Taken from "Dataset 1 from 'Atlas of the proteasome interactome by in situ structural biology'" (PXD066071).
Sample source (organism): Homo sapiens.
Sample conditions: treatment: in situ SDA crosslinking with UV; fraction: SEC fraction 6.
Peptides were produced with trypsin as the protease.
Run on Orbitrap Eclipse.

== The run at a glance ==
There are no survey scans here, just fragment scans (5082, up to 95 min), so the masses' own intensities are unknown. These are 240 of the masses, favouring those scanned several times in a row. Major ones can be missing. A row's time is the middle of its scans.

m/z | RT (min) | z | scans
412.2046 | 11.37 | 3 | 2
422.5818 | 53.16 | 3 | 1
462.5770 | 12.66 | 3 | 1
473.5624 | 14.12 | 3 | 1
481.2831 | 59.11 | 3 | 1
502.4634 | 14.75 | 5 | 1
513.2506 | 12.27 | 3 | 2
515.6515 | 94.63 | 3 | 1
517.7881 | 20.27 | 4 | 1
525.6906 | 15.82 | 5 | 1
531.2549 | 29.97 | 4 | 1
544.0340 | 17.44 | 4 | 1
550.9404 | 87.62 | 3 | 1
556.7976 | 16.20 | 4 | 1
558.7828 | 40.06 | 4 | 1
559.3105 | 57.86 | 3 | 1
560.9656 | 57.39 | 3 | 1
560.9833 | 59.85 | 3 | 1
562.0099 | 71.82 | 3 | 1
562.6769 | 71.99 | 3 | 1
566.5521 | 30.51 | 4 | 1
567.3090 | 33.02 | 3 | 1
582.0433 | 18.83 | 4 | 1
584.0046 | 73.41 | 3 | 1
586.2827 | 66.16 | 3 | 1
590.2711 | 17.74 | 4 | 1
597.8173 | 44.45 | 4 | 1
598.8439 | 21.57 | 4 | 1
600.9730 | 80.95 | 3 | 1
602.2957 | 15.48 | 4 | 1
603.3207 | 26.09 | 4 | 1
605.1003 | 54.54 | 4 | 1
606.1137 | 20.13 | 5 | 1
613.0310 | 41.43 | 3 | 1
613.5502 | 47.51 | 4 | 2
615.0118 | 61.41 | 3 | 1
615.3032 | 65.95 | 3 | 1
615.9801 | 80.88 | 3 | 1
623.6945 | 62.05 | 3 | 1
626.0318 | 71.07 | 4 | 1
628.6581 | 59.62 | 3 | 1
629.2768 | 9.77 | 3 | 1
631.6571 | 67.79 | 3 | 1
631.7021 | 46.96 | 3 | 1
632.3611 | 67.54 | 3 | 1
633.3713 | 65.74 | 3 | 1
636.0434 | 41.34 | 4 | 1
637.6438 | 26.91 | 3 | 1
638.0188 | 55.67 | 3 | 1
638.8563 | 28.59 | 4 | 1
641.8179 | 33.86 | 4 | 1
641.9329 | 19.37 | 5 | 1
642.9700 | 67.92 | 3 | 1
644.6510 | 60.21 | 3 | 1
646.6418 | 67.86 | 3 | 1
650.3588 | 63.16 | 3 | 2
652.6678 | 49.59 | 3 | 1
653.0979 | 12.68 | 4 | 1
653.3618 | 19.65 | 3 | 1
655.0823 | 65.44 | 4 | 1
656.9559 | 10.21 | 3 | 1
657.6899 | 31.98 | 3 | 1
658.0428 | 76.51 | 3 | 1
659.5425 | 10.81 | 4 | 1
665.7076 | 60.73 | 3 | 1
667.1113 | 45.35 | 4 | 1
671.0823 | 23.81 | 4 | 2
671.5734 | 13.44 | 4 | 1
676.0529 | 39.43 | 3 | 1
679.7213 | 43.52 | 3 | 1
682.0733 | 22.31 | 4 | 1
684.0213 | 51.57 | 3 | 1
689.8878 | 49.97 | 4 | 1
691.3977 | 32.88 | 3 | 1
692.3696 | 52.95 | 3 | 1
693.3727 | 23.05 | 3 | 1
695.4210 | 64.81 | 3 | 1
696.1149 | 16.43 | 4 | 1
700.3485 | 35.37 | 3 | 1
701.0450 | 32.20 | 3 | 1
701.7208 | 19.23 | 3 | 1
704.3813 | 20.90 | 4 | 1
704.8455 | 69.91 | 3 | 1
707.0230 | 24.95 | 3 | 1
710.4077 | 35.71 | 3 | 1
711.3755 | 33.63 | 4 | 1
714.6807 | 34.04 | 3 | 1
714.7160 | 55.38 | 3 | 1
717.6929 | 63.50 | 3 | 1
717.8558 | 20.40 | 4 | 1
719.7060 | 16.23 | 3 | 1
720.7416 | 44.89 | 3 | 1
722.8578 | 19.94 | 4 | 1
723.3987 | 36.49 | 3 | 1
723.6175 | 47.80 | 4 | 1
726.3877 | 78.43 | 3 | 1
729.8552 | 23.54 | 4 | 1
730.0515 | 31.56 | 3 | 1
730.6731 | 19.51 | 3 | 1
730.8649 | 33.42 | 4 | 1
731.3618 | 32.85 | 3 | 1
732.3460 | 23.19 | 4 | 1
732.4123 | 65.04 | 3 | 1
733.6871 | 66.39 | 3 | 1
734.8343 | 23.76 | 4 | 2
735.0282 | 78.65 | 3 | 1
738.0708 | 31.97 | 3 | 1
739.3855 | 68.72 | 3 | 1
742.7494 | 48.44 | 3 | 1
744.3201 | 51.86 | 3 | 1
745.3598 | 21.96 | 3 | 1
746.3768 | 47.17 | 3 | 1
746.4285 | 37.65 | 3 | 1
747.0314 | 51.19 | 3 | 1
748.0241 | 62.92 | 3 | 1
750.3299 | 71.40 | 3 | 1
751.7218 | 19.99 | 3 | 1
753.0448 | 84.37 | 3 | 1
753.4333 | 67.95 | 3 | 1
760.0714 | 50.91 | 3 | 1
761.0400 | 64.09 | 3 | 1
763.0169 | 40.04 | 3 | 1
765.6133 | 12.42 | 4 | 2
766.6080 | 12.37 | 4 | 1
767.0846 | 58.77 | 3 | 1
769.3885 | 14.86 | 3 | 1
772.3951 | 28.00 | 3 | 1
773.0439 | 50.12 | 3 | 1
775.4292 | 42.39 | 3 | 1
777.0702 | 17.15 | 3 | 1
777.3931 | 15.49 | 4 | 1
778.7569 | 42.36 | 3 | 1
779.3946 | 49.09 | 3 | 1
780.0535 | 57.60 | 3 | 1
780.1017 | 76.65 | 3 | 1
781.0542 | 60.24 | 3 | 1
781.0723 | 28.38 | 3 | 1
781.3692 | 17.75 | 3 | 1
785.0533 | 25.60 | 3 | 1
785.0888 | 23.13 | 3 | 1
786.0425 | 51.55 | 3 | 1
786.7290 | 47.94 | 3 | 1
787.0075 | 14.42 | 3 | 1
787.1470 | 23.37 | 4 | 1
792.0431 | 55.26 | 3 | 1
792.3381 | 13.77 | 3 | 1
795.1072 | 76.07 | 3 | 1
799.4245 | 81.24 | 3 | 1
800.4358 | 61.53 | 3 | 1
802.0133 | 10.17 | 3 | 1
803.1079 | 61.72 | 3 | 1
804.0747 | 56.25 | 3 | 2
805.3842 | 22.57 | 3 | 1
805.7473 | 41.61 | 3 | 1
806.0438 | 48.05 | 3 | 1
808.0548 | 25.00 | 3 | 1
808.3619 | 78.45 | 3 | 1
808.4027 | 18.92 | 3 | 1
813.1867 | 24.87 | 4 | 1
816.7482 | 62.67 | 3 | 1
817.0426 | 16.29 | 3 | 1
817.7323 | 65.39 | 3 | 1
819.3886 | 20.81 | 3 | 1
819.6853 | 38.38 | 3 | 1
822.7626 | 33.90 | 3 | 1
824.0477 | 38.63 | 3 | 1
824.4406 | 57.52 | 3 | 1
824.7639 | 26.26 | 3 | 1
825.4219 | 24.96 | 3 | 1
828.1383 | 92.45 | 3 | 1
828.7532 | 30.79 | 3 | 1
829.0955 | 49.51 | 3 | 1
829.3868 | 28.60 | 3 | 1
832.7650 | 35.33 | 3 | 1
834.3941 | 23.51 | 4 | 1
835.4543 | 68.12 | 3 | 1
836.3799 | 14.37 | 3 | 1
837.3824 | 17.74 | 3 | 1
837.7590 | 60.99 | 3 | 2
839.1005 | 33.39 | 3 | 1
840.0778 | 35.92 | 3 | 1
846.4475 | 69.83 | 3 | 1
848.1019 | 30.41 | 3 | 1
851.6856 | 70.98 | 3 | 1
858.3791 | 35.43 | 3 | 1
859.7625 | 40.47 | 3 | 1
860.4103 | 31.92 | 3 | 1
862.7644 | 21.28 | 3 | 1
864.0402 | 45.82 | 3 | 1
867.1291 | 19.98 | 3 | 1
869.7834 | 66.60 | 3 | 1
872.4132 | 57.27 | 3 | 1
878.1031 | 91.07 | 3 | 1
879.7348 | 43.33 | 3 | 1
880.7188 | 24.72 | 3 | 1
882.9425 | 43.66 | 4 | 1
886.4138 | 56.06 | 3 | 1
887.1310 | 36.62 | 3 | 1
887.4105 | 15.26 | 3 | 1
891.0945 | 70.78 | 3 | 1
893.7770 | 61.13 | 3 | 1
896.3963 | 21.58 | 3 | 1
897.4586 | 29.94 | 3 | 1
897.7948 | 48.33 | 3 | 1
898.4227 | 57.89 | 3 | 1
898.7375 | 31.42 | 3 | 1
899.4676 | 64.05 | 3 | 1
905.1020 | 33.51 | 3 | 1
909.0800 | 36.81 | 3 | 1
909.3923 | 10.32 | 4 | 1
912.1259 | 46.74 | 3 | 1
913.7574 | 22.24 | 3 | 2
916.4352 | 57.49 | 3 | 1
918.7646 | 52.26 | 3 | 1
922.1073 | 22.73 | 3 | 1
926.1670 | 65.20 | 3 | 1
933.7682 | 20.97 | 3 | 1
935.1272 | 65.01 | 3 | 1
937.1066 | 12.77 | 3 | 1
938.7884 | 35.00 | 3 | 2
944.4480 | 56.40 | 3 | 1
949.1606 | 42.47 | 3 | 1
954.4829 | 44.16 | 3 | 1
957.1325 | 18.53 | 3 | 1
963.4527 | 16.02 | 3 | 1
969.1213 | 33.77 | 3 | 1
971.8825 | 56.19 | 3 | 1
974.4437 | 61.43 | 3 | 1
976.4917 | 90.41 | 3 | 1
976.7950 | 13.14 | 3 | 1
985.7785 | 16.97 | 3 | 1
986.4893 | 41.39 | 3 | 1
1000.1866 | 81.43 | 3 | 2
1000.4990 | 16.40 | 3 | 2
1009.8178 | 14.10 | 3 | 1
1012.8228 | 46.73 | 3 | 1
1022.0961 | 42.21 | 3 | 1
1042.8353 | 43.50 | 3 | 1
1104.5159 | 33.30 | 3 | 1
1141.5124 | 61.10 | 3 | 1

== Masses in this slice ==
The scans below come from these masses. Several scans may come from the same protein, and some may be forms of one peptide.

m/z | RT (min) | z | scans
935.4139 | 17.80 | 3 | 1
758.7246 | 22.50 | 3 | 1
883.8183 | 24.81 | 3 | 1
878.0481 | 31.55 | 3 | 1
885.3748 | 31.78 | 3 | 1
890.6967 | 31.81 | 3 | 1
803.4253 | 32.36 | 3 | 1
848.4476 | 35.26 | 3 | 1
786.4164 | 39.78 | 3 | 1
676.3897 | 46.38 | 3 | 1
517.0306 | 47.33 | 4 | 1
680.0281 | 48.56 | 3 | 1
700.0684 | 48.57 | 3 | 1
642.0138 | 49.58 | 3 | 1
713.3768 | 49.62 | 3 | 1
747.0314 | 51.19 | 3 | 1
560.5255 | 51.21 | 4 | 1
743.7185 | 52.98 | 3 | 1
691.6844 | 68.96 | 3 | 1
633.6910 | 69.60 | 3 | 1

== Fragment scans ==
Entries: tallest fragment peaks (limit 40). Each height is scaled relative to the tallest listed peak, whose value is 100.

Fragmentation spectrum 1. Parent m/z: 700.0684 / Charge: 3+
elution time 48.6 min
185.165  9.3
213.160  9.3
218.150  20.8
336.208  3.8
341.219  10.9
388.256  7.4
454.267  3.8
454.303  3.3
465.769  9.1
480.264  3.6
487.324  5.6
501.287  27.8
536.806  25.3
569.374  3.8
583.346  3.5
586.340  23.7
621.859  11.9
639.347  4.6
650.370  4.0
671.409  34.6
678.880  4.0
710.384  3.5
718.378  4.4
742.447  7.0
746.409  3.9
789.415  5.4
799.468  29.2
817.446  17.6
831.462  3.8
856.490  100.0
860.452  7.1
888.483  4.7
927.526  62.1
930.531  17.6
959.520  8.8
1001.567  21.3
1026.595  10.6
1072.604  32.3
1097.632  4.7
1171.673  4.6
Matches: {"LVQIEYALAAVAGGAPSVGIKA": "confident, 99%"}
Protein: Proteasome subunit alpha type-2 (PSMA2, P25787)
Peaks accounted for:
* 856.490 = y10
* 927.526 = y11
* 671.409 = y7
* 1072.604 = b10
* 799.468 = y9
* 1001.567 = b9
* 218.150 = y2
* 930.531 = b8
* 817.446 = b7
* 341.219 = b3
* 1026.595 = y12
* 185.165 = a2
* 213.160 = b2
* 388.256 = y4
* 742.447 = y8
* 487.324 = y5
* 1097.632 = y13
* 1171.673 = b11
* 746.409 = b6
* 336.208 = y7++
* 454.267 = internal PSVGI
* 583.346 = b5
* 454.303 = b4

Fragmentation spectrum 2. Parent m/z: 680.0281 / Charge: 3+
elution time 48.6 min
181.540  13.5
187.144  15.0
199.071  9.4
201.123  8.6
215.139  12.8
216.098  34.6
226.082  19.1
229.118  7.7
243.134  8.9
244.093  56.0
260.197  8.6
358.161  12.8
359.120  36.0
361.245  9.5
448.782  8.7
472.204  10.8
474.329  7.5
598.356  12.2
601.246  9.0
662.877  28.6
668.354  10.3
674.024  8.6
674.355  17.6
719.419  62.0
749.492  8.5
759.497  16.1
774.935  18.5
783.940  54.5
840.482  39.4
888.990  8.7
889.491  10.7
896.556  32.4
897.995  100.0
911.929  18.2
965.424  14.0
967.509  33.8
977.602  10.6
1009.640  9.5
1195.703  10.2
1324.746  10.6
Matches: {"NEDLELEDAIHTAILTLK": "confident, 99%"}
Protein: Proteasome subunit alpha type-2 (PSMA2, P25787)
Peaks accounted for:
* 897.995 = y16++
* 719.419 = y13++
* 244.093 = b2
* 783.940 = y14++
* 840.482 = y15++
* 359.120 = b3
* 216.098 = a2
* 896.556 = y8
* 662.877 = y12++
* 226.082 = b2-H2O
* 774.935 = y14-H2O++
* 674.355 = precursor-NH3+++
* 759.497 = y7
* 187.144 = internal LT-CO
* 358.161 = internal EDL
* 215.139 = internal LT
* 598.356 = y11++
* 472.204 = b4
* 889.491 = y16-NH3++
* 1324.746 = y12
* 1195.703 = y11
* 361.245 = y3
* 1009.640 = y9
* 601.246 = b5
* 243.134 = internal LE
* 448.782 = y8++
* 888.990 = y16-H2O++
* 674.024 = precursor-H2O+++
* 201.123 = internal DL-CO
* 260.197 = y2
* 229.118 = internal DL
* 474.329 = y4

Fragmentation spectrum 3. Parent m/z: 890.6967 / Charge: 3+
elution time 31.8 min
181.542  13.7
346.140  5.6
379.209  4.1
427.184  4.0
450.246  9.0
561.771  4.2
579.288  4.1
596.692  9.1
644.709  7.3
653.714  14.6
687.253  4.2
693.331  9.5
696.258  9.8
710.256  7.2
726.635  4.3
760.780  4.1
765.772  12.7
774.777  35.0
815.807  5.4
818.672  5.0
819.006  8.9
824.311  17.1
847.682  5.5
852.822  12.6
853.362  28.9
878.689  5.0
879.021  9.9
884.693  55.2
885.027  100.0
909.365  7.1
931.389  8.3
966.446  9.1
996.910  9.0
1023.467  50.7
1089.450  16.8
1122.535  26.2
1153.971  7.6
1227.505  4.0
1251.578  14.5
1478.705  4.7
Matches: {"ESFEGQMTEDNIEVGIC[+57.0215]NEAGFR with a calcium ion in place of two protons (+37.947 Da); the site is not settled": "fairly confident, 90%"}
Protein: Proteasome subunit alpha type-2 (PSMA2, P25787)
Peaks accounted for:
* 885.027 = precursor-NH3+++
* 884.693 = precursor-H2O+++
* 1023.467 = y9
* 853.362 = y7
* 1122.535 = y10
* 1089.450 = y19++
* 1251.578 = y11
* 693.331 = y6
* 966.446 = y8
* 996.910 = y17++
* 450.246 = y4
* 819.006 = y21+++ isotope
* 931.389 = y16++
* 1153.971 = y20++
* 346.140 = b3-H2O
* 847.682 = y22+++
* 818.672 = y21+++
* 1478.705 = y13
* 561.771 = y10++
* 579.288 = y5
* 379.209 = y3
* 1227.505 = y21++
* 427.184 = y7++

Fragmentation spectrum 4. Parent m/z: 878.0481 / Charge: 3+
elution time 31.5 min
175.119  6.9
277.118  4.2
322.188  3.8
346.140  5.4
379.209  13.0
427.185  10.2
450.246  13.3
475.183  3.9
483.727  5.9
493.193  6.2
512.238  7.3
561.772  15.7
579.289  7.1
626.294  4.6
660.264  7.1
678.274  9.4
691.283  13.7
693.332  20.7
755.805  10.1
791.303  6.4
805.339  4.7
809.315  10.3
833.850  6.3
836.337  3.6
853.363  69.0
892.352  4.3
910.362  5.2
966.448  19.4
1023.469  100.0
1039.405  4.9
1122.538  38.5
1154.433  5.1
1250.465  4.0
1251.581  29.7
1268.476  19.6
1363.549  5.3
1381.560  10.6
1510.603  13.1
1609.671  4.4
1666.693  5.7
Compared with scan 3, this peptide measures about 37.95 Da lighter. Shared peaks include scan 3's y6, y7, y7++, y8, y9, y10, y10++ and y11.
Matches: {"ESFEGQMTEDNIEVGIC[+57.0215]NEAGFR": "confident, 99%"}
Protein: Proteasome subunit alpha type-2 (PSMA2, P25787)
Peaks accounted for:
* 1023.469 = y9
* 853.363 = y7
* 1122.538 = y10
* 1251.581 = y11
* 693.332 = y6
* 1268.476 = b11
* 966.448 = y8
* 561.772 = y10++
* 450.246 = y4
* 1510.603 = b13
* 379.209 = y3
* 1381.560 = b12
* 809.315 = b7
* 427.185 = y7++
* 678.274 = b6
* 512.238 = y9++
* 660.264 = b6-H2O
* 579.289 = y5
* 175.119 = y1
* 791.303 = b7-H2O
* 493.193 = b4
* 483.727 = y8++
* 1666.693 = b15
* 346.140 = b3-H2O
* 1363.549 = b12-H2O
* 910.362 = b8
* 1154.433 = b10
* 1039.405 = b9
* 626.294 = y11++
* 1609.671 = b14
* 892.352 = b8-H2O
* 277.118 = internal FE
* 1250.465 = b11-H2O
* 475.183 = b4-H2O
* 322.188 = y2
* 836.337 = y7-NH3

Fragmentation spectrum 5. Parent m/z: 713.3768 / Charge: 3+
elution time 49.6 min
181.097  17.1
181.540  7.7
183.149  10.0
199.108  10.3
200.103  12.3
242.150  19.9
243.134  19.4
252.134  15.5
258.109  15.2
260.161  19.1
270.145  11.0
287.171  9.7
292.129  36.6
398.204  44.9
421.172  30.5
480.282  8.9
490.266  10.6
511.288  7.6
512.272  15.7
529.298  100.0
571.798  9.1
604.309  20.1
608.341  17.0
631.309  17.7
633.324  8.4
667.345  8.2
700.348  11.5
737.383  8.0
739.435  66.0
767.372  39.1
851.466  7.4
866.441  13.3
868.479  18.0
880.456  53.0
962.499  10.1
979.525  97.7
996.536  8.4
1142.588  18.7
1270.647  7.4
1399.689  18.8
Matches: {"LAQQYYLVYQEPIPTAQL": "confident, 99%"}
Protein: Proteasome subunit alpha type-2 (PSMA2, P25787)
Peaks accounted for:
* 529.298 = y5
* 979.525 = b8
* 739.435 = y7
* 880.456 = b7
* 398.204 = internal PTAQ
* 767.372 = b6
* 292.129 = internal QY
* 421.172 = internal YQE
* 604.309 = b5
* 242.150 = y2-H2O
* 243.134 = y2-NH3
* 260.161 = y2
* 1399.689 = b11
* 1142.588 = b9
* 868.479 = y8
* 181.097 = internal PT-H2O
* 608.341 = internal PIPTAQ
* 512.272 = y5-NH3
* 252.134 = internal PTA-H2O
* 258.109 = internal QE
* 200.103 = internal AQ
* 270.145 = internal PTA
* 199.108 = internal PT
* 962.499 = b8-NH3
* 480.282 = internal PIPTA
* 996.536 = y9
* 511.288 = y5-H2O
* 1270.647 = b10

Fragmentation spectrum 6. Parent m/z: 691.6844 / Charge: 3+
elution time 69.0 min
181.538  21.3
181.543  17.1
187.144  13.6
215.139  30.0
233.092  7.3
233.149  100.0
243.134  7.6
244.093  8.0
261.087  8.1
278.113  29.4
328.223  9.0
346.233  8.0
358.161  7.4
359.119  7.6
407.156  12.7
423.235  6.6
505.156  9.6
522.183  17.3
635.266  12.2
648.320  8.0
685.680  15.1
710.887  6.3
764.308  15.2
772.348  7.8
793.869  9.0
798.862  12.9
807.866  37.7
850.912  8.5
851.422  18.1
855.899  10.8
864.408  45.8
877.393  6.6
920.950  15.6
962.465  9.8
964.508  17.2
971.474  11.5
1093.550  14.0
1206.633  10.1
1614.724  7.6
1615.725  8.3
Matches: {"YNEDLELEDAIHTAILTL": "confident, 99%"}
Protein: Proteasome subunit alpha type-2 (PSMA2, P25787)
Peaks accounted for:
* 233.149 = y2
* 864.408 = b15++
* 807.866 = b14++
* 215.139 = y2-H2O
* 278.113 = b2
* 522.183 = b4
* 920.950 = b16++
* 764.308 = b6
* 685.680 = precursor-H2O+++
* 798.862 = b14-H2O++
* 407.156 = b3
* 635.266 = b5
* 971.474 = b17++
* 855.899 = b15-NH3++
* 962.465 = b17-H2O++
* 505.156 = b4-NH3
* 328.223 = y3-H2O
* 1615.725 = b14 isotope
* 261.087 = b2-NH3
* 346.233 = y3
* 244.093 = internal NE
* 772.348 = b13++
* 243.134 = internal LE
* 359.119 = internal NED
* 1614.724 = b14
* 358.161 = internal EDL
* 877.393 = b7
* 423.235 = internal AIHT
* 710.887 = y13-H2O++

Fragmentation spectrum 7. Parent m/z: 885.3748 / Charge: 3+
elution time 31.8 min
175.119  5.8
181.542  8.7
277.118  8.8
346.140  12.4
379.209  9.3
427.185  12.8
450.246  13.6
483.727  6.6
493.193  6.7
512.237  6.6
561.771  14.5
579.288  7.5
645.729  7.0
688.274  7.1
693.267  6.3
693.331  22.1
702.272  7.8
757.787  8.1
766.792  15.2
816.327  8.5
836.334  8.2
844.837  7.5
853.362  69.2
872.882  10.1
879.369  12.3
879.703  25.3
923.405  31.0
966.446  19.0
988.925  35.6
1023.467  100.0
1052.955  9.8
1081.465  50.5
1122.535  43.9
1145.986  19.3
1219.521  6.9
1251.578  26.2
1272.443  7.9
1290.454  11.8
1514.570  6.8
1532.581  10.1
Compared with scan 4, the neutral mass is about 21.98 Da heavier. The peaks in common include scan 4's y7++, y8, y8++, y9, y9++, y10, y10++ and y11. Shifted by that mass: scan 4's b11 to 1290.454, b13 to 1532.581.
Matches: {"ESFEGQMTEDNIEVGIC[+57.0215]NEAGFR and a sodium ion in place of a proton (+21.982 Da), position not fixed by the fragments": "fairly confident, 90%"}
Protein: Proteasome subunit alpha type-2 (PSMA2, P25787)
Peaks accounted for:
* 1023.467 = y9
* 853.362 = y7
* 1081.465 = y19++
* 1122.535 = y10
* 988.925 = y17++
* 923.405 = y16++
* 1251.578 = y11
* 879.703 = precursor-NH3+++
* 693.331 = y6
* 1145.986 = y20++
* 966.446 = y8
* 561.771 = y10++
* 450.246 = y4
* 427.185 = y7++
* 346.140 = b3-H2O
* 879.369 = precursor-H2O+++
* 1290.454 = b11
* 1532.581 = b13
* 872.882 = y15++
* 1052.955 = y18++
* 379.209 = y3
* 277.118 = internal FE
* 836.334 = y7-NH3
* 1272.443 = b11-H2O
* 579.288 = y5
* 1219.521 = y21++
* 1514.570 = b13-H2O
* 493.193 = b4
* 483.727 = y8++
* 512.237 = y9++
* 175.119 = y1

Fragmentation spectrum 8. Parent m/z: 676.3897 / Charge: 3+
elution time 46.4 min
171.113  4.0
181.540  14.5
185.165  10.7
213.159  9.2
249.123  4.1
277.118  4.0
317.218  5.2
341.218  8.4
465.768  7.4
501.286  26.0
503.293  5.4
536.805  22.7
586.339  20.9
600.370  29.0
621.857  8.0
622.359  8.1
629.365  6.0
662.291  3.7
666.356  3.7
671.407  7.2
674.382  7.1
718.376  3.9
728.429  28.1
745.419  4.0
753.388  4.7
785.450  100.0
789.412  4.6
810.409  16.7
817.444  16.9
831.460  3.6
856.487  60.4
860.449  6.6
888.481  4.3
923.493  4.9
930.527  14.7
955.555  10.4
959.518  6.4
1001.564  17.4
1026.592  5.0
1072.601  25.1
Compared with scan 1, this peptide measures about 71.04 Da lighter. The peaks in common include scan 1's b2, b3, b7, b8, b9 and b10. Shifted by that mass: scan 1's y4 to 317.218 (y3 here), y7 to 600.370 (y6 here), y8 to 671.407 (y7 here), y9 to 728.429 (y8 here), y10 to 785.450 (y9 here).
Matches: {"LVQIEYALAAVAGGAPSVGIK": "confident, 99%"}
Protein: Proteasome subunit alpha type-2 (PSMA2, P25787)
Peaks accounted for:
* 785.450 = y9
* 856.487 = y10
* 600.370 = y6
* 728.429 = y8
* 1072.601 = b10
* 1001.564 = b9
* 817.444 = b7
* 930.527 = b8
* 185.165 = a2
* 955.555 = y11
* 213.159 = b2
* 341.218 = b3
* 671.407 = y7
* 317.218 = y3
* 1026.592 = y12
* 171.113 = internal AV

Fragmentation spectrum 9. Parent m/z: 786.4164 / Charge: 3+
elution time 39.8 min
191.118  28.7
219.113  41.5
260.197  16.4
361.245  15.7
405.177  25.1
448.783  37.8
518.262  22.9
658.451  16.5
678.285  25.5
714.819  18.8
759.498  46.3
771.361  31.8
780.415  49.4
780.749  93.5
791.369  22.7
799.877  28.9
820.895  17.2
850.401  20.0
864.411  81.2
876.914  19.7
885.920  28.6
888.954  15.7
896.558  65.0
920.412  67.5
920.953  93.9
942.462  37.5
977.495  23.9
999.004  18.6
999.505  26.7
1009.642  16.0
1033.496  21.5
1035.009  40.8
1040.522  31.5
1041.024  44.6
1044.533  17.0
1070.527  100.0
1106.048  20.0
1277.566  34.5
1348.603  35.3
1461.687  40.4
Relative to scan 2, the neutral mass is about 319.16 Da heavier. Shared peaks include that scan's y2, y3, y7, y8, y8++ and y9. Shifted by that mass: scan 2's b3 to 678.285 (b5 here), b4 to 791.369 (b6 here), b5 to 920.412 (b7 here).
Matches: {"RYNEDLELEDAIHTAILTLK": "confident, 99%"}
Protein: Proteasome subunit alpha type-2 (PSMA2, P25787)
Peaks accounted for:
* 780.749 = precursor-NH3+++
* 920.412 = b7
* 896.558 = y8
* 780.415 = precursor-H2O+++
* 759.498 = y7
* 1041.024 = b18-NH3++
* 1461.687 = b12
* 448.783 = y8++
* 942.462 = b16++
* 1348.603 = b11
* 1277.566 = b10
* 1040.522 = b18-H2O++
* 799.877 = b13++
* 885.920 = b15++
* 999.505 = b17++ isotope
* 678.285 = b5
* 791.369 = b6
* 1033.496 = b8
* 850.401 = b14++
* 876.914 = b15-H2O++
* 999.004 = b17++
* 658.451 = y6
* 260.197 = y2
* 1009.642 = y9
* 361.245 = y3

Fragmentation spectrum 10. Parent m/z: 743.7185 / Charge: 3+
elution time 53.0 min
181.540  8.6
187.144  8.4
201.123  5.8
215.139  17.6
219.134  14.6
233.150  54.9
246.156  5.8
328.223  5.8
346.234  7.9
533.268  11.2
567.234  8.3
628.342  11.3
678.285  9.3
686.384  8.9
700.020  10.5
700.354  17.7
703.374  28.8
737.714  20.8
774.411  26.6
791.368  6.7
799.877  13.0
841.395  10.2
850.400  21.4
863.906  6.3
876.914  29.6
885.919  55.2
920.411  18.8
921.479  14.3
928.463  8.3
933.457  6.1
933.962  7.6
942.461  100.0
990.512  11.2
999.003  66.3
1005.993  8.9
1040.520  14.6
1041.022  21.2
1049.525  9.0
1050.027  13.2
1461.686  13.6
Compared with scan 9, this peptide measures about 128.09 Da lighter. Recurring here: that scan's b6, b7, b12, b13++, b14++, b15++, b16++ and b17++. Shifted by that mass: scan 9's y3 to 233.150 (y2 here).
Matches: {"RYNEDLELEDAIHTAILTL": "confident, 99%"}
Protein: Proteasome subunit alpha type-2 (PSMA2, P25787)
Peaks accounted for:
* 942.461 = b16++
* 999.003 = b17++
* 885.919 = b15++
* 233.150 = y2
* 876.914 = b15-H2O++
* 850.400 = b14++
* 1041.022 = b18-NH3++
* 737.714 = precursor-H2O+++
* 920.411 = b7
* 215.139 = y2-H2O
* 1040.520 = b18-H2O++
* 1461.686 = b12
* 1050.027 = b18++ isotope
* 799.877 = b13++
* 841.395 = b14-H2O++
* 678.285 = b5
* 1049.525 = b18++
* 346.234 = y3
* 933.962 = b16-H2O++ isotope
* 791.368 = b6
* 933.457 = b16-H2O++
* 328.223 = y3-H2O

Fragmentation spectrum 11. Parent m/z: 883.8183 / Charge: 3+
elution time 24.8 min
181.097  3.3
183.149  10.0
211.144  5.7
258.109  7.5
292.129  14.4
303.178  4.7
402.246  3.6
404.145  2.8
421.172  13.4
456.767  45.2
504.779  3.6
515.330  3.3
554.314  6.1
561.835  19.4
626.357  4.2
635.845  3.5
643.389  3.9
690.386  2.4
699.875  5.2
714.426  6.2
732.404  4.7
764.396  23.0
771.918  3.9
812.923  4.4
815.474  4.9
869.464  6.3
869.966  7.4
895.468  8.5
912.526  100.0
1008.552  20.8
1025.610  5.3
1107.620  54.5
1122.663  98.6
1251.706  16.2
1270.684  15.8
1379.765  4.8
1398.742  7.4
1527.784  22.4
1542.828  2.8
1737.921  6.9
Matches: {"KLAQQYYLVYQEPIPTAQLVQR": "confident, 99%"}
Protein: Proteasome subunit alpha type-2 (PSMA2, P25787)
Peaks accounted for:
* 912.526 = y8
* 1122.663 = y10
* 1107.620 = b9
* 456.767 = y8++
* 764.396 = b12++
* 1527.784 = b12
* 1008.552 = b8
* 561.835 = y10++
* 1251.706 = y11
* 1270.684 = b10
* 292.129 = internal QY
* 421.172 = internal YQE
* 183.149 = internal PI-CO
* 895.468 = b7
* 258.109 = internal QE
* 869.966 = b14++ isotope
* 1398.742 = b11
* 1737.921 = b14
* 869.464 = b14++
* 714.426 = y6
* 554.314 = b9++
* 211.144 = internal PI
* 1025.610 = y9
* 699.875 = b11++
* 815.474 = y7
* 1379.765 = y12
* 732.404 = b6
* 303.178 = y2
* 812.923 = b13++
* 626.357 = y11++
* 643.389 = y5
* 771.918 = y13++
* 504.779 = b8++
* 402.246 = y3
* 635.845 = b10++
* 515.330 = y4
* 1542.828 = y13
* 690.386 = y12++

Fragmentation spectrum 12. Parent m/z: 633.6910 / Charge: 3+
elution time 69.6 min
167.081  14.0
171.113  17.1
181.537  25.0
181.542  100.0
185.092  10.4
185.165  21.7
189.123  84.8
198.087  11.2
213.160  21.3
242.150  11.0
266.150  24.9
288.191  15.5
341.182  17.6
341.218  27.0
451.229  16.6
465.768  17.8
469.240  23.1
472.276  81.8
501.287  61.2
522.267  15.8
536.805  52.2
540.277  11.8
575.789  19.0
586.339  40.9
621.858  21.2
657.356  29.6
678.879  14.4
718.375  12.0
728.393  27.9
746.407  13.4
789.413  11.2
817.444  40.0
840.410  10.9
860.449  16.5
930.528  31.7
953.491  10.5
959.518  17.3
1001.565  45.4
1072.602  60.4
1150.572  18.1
Compared with scan 8, the neutral mass is about 128.10 Da lighter. Shared peaks include that scan's b2, b3, b7, b8, b9 and b10. Moved by the same mass: that scan's y3 to 189.123 (y2 here), y6 to 472.276 (y5 here), y9 to 657.356 (y8 here), y10 to 728.393 (y9 here).
Matches: {"LVQIEYALAAVAGGAPSVGI": "confident, 99%"}
Protein: Proteasome subunit alpha type-2 (PSMA2, P25787)
Peaks accounted for:
* 189.123 = y2
* 472.276 = y5
* 1072.602 = b10
* 1001.565 = b9
* 817.444 = b7
* 930.528 = b8
* 657.356 = y8
* 728.393 = y9
* 341.218 = b3
* 185.165 = a2
* 213.160 = b2
* 341.182 = internal PSVG
* 171.113 = y2-H2O
* 288.191 = y3
* 167.081 = internal PS-H2O
* 746.407 = b6
* 242.150 = internal QI
* 185.092 = internal PS

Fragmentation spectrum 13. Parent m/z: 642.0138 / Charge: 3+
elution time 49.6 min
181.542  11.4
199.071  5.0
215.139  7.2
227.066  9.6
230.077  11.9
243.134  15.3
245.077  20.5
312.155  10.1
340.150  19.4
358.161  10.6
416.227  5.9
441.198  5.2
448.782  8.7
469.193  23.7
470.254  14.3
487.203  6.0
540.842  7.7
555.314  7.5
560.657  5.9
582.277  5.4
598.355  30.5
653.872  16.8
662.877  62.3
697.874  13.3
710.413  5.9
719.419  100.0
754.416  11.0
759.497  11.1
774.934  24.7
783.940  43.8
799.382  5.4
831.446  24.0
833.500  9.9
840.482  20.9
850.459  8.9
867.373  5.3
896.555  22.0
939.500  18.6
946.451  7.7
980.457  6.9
Against scan 2, this peptide measures about 114.04 Da lighter. Recurring here: scan 2's y7, y8, y8++, y11++, y12++, y13++, y14++ and y15++. Moved by the same mass: that scan's b3 to 245.077 (b2 here), b4 to 358.161 (b3 here), b5 to 487.203 (b4 here).
Matches: {"EDLELEDAIHTAILTLK": "confident, 99%"}
Protein: Proteasome subunit alpha type-2 (PSMA2, P25787)
Peaks accounted for:
* 719.419 = y13++
* 662.877 = y12++
* 783.940 = y14++
* 598.355 = y11++
* 774.934 = y14-H2O++
* 469.193 = b4-H2O
* 896.555 = y8
* 840.482 = y15++
* 245.077 = b2
* 340.150 = b3-H2O
* 653.872 = y12-H2O++
* 243.134 = internal LE
* 759.497 = y7
* 358.161 = b3
* 227.066 = b2-H2O
* 448.782 = y8++
* 540.842 = y10++
* 215.139 = internal LT
* 487.203 = b4
* 710.413 = y13-H2O++
* 560.657 = y15+++
* 582.277 = b5-H2O

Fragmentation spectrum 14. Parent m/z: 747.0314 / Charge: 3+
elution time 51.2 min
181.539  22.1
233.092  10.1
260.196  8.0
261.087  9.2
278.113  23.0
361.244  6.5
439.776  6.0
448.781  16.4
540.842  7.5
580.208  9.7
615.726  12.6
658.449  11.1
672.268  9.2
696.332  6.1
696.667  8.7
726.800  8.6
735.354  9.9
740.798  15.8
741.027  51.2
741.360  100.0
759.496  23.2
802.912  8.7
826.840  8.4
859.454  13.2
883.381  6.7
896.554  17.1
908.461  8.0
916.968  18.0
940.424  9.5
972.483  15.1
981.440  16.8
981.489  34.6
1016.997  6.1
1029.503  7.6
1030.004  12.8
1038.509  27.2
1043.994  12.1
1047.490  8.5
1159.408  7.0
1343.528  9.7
Relative to scan 9, this peptide measures about 118.16 Da lighter. Shared peaks include scan 9's y2, y3, y6, y7, y8 and y8++. Shifted by that mass, divided by the ion's charge: scan 9's b10 to 1159.408 (b9 here), b12 to 1343.528 (b11 here), b13++ to 740.798 (b12++ here), b15++ to 826.840 (b14++ here), b16++ to 883.381 (b15++ here).
Matches: {"YNEDLELEDAIHTAILTLK, carrying a calcium ion in place of two protons (+37.947 Da) at an undetermined site": "fairly confident, 90%"}
Protein: Proteasome subunit alpha type-2 (PSMA2, P25787)
Peaks accounted for:
* 741.360 = precursor-NH3+++
* 741.027 = precursor-H2O+++
* 981.489 = y17++
* 1038.509 = y18++
* 759.496 = y7
* 278.113 = b2
* 916.968 = y16++
* 896.554 = y8
* 981.440 = b17-H2O++
* 448.781 = y8++
* 740.798 = b12++
* 972.483 = y17-H2O++
* 859.454 = y15++
* 1030.004 = y18-NH3++
* 658.449 = y6
* 1343.528 = b11
* 261.087 = b2-NH3
* 802.912 = y14++
* 826.840 = b14++
* 260.196 = y2
* 908.461 = y16-NH3++
* 1029.503 = y18-H2O++
* 540.842 = y10++
* 1159.408 = b9
* 883.381 = b15++
* 361.244 = y3
* 439.776 = y8-H2O++

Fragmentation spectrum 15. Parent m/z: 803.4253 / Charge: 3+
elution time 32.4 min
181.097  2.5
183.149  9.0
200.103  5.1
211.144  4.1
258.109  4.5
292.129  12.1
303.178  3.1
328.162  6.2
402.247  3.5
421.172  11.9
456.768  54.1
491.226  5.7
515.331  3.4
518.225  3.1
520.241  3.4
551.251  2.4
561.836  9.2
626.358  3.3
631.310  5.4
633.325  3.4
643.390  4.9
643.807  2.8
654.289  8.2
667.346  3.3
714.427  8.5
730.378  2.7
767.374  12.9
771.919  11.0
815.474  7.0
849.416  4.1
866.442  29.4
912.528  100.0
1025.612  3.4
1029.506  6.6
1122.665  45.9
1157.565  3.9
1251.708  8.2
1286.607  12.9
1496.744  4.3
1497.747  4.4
Against scan 11, the neutral mass is about 241.18 Da lighter. Shared peaks include scan 11's y8, y8++, y9, y10, y10++, y11, y11++ and y13++. Moved by the same mass: that scan's b6 to 491.226 (b4 here), b7 to 654.289 (b5 here), b8 to 767.374 (b6 here), b9 to 866.442 (b7 here), b10 to 1029.506 (b8 here).
Matches: {"AQQYYLVYQEPIPTAQLVQR": "confident, 99%"}
Protein: Proteasome subunit alpha type-2 (PSMA2, P25787)
Peaks accounted for:
* 912.528 = y8
* 456.768 = y8++
* 1122.665 = y10
* 866.442 = b7
* 767.374 = b6
* 1286.607 = b10
* 292.129 = internal QY
* 421.172 = internal YQE
* 771.919 = y13++
* 561.836 = y10++
* 183.149 = internal PI-CO
* 714.427 = y6
* 1251.708 = y11
* 654.289 = b5
* 815.474 = y7
* 1029.506 = b8
* 328.162 = b3
* 491.226 = b4
* 200.103 = b2
* 643.390 = y5
* 258.109 = internal QE
* 1497.747 = b12 isotope
* 1496.744 = b12
* 849.416 = b7-NH3
* 211.144 = internal PI
* 1157.565 = b9
* 402.247 = y3
* 1025.612 = y9
* 520.241 = internal VYQE
* 515.331 = y4
* 626.358 = y11++
* 518.225 = internal YQEP
* 303.178 = y2

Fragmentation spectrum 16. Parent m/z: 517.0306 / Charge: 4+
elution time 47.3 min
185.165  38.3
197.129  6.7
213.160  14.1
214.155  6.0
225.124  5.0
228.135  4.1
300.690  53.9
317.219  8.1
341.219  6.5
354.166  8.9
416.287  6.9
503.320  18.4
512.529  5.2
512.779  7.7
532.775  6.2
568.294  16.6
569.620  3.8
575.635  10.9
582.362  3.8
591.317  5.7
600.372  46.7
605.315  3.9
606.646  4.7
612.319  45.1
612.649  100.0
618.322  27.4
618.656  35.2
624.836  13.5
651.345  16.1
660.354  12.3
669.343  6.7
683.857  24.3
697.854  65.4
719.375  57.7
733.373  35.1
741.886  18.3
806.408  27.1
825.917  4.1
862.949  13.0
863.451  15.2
Matches: unknown

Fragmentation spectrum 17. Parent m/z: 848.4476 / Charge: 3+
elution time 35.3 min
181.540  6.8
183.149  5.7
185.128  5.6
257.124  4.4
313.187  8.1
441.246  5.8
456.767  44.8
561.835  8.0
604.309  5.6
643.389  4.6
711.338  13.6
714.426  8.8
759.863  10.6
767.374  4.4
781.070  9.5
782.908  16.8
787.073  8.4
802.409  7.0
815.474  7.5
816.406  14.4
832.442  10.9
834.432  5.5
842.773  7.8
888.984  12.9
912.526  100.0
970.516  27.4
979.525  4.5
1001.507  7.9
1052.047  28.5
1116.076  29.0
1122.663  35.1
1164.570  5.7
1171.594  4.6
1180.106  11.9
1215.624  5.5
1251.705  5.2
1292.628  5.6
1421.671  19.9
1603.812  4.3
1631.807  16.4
Matches: none found

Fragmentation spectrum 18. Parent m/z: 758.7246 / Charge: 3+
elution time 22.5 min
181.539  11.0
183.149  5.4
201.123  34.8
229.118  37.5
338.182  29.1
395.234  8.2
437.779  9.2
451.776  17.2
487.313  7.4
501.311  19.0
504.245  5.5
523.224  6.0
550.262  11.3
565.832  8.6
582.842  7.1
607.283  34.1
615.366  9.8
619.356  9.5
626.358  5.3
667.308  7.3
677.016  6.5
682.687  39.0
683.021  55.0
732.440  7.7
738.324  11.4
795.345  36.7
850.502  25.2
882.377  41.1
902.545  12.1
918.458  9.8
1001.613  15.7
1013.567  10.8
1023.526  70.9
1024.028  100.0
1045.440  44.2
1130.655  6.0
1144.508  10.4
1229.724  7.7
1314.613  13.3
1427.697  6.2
Matches: {"VEPITK[+42.0106]HIGLVYSGMGPDYR": "leaning, 80%", "anything else": "doubtful, 20%"}
Protein: Proteasome subunit alpha type-2 (PSMA2, P25787), if the peptide is right
Peaks accounted for:
* 1024.028 = y18++ isotope
* 1023.526 = y18++
* 683.021 = y18+++ isotope
* 1045.440 = y9
* 882.377 = y8
* 682.687 = y18+++
* 229.118 = b2
* 795.345 = y7
* 201.123 = a2
* 607.283 = y5
* 338.182 = y2
* 1314.613 = y12
* 738.324 = y6
* 550.262 = y4
* 1144.508 = y10
* 918.458 = y16++
* 615.366 = b11++
* 619.356 = internal PITK[+42.0106]H
* 565.832 = b10++
* 732.440 = internal PITK[+42.0106]HI
* 1229.724 = b11
* 1427.697 = y13
* 523.224 = y9++
* 1130.655 = b10

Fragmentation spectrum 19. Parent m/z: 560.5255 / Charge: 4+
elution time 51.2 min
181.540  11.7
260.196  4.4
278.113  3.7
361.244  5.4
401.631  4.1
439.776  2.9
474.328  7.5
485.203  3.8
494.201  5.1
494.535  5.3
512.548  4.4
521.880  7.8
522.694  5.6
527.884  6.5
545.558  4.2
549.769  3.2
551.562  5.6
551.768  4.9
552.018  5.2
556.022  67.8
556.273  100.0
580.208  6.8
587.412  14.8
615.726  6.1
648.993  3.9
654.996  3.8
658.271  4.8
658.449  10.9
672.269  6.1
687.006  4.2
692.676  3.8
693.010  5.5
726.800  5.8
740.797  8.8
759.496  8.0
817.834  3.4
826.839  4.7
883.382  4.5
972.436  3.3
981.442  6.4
Matches: {"YNEDLELEDAIHTAILTLK with a calcium ion in place of two protons (+37.947 Da); the site is not settled": "tentative, 40%", "anything else": "tentative, 60%"}
Protein: Proteasome subunit alpha type-2 (PSMA2, P25787), if the peptide is right
Peaks accounted for:
* 556.273 = precursor-NH3++++
* 556.022 = precursor-H2O++++
* 587.412 = y5
* 658.449 = y6
* 740.797 = b12++
* 759.496 = y7
* 474.328 = y4
* 981.442 = b17-H2O++
* 693.010 = y18+++ isotope
* 361.244 = y3
* 826.839 = b14++
* 883.382 = b15++
* 260.196 = y2
* 692.676 = y18+++
* 278.113 = b2
* 817.834 = b14-H2O++
* 439.776 = y8-H2O++

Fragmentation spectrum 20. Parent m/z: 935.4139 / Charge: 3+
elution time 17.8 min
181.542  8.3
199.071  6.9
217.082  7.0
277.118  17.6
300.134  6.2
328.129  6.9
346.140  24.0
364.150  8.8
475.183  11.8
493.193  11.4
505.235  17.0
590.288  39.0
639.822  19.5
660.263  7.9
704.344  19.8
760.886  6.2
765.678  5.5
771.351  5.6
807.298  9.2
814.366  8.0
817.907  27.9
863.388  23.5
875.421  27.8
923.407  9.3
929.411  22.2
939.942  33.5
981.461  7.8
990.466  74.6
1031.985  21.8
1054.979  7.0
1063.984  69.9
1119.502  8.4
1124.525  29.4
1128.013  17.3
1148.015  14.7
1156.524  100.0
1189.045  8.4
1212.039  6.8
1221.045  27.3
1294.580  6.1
Compared with scan 3, this peptide measures about 134.15 Da heavier. Shifted by that mass, divided by the ion's charge: scan 3's y17++ to 1063.984 (y18++ here), y19++ to 1156.524 (y20++ here), y20++ to 1221.045 (y21++ here), y21++ to 1294.580 (y22++ here), y21+++ to 863.388 (y22+++ here).
Matches: {"ESFEGQM[+15.9949]TEDNIEVGIC[+57.0215]NEAGFRR": "confident, 99%"}
Protein: Proteasome subunit alpha type-2 (PSMA2, P25787)
Peaks accounted for:
* 1156.524 = y20++
* 990.466 = y17++
* 1063.984 = y18++
* 590.288 = y10++
* 939.942 = y16++
* 1124.525 = y20-CH4SO++
* 817.907 = y14++
* 875.421 = y15++
* 1221.045 = y21++
* 346.140 = b3-H2O
* 863.388 = y22+++
* 929.411 = precursor-H2O+++
* 1031.985 = y18-CH4SO++
* 704.344 = y12++
* 639.822 = y11++
* 277.118 = internal FE
* 1128.013 = y19++
* 505.235 = y8++
* 1148.015 = y20-NH3++
* 475.183 = b4-H2O
* 493.193 = b4
* 807.298 = b7-H2O
* 364.150 = b3
* 1189.045 = y21-CH4SO++
* 1119.502 = y19-NH3++
* 814.366 = y21+++
* 660.263 = b6-H2O
* 981.461 = y17-H2O++
* 217.082 = b2
* 1054.979 = y18-H2O++
* 199.071 = b2-H2O
* 1212.039 = y21-H2O++
* 760.886 = y13++
* 1294.580 = y22++

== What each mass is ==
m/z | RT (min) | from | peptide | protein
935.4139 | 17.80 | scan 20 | ESFEGQM[+15.9949]TEDNIEVGIC[+57.0215]NEAGFRR | PSMA2
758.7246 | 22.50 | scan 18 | VEPITK[+42.0106]HIGLVYSGMGPDYR (uncertain) | PSMA2, if the peptide is right
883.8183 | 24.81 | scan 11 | KLAQQYYLVYQEPIPTAQLVQR | PSMA2
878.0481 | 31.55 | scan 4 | ESFEGQMTEDNIEVGIC[+57.0215]NEAGFR | PSMA2
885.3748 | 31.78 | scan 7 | ESFEGQMTEDNIEVGIC[+57.0215]NEAGFR plus a sodium ion in place of a proton (+21.982 Da), site not determined | PSMA2
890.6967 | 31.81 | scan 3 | ESFEGQMTEDNIEVGIC[+57.0215]NEAGFR and a calcium ion in place of two protons (+37.947 Da), position not fixed by the fragments | PSMA2
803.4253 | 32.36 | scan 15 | AQQYYLVYQEPIPTAQLVQR | PSMA2
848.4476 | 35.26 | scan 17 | unknown | -
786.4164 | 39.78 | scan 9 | RYNEDLELEDAIHTAILTLK | PSMA2
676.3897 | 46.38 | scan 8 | LVQIEYALAAVAGGAPSVGIK | PSMA2
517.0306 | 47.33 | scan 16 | unknown | -
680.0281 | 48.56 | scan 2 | NEDLELEDAIHTAILTLK | PSMA2
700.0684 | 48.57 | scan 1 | LVQIEYALAAVAGGAPSVGIKA | PSMA2
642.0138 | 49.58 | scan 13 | EDLELEDAIHTAILTLK | PSMA2
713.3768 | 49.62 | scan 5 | LAQQYYLVYQEPIPTAQL | PSMA2
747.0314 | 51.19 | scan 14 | YNEDLELEDAIHTAILTLK and a calcium ion in place of two protons (+37.947 Da), position not fixed by the fragments | PSMA2
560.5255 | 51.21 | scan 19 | YNEDLELEDAIHTAILTLK with a calcium ion in place of two protons (+37.947 Da); the site is not settled (only a guess) | PSMA2, if the peptide is right
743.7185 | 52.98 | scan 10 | RYNEDLELEDAIHTAILTL | PSMA2
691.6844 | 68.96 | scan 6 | YNEDLELEDAIHTAILTL | PSMA2
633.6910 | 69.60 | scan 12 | LVQIEYALAAVAGGAPSVGI | PSMA2

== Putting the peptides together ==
- Scans 1, 2, 3, 4, 5, 6, 7, 8, 9, 10, 11, 12, 13, 14, 15 and 20: 14 peptides of Proteasome subunit alpha type-2 (PSMA2, P25787). These scans cover residues 19-40, 92-113 and 177-220 of its 234 residues. Scans 18 and 19 may belong here too.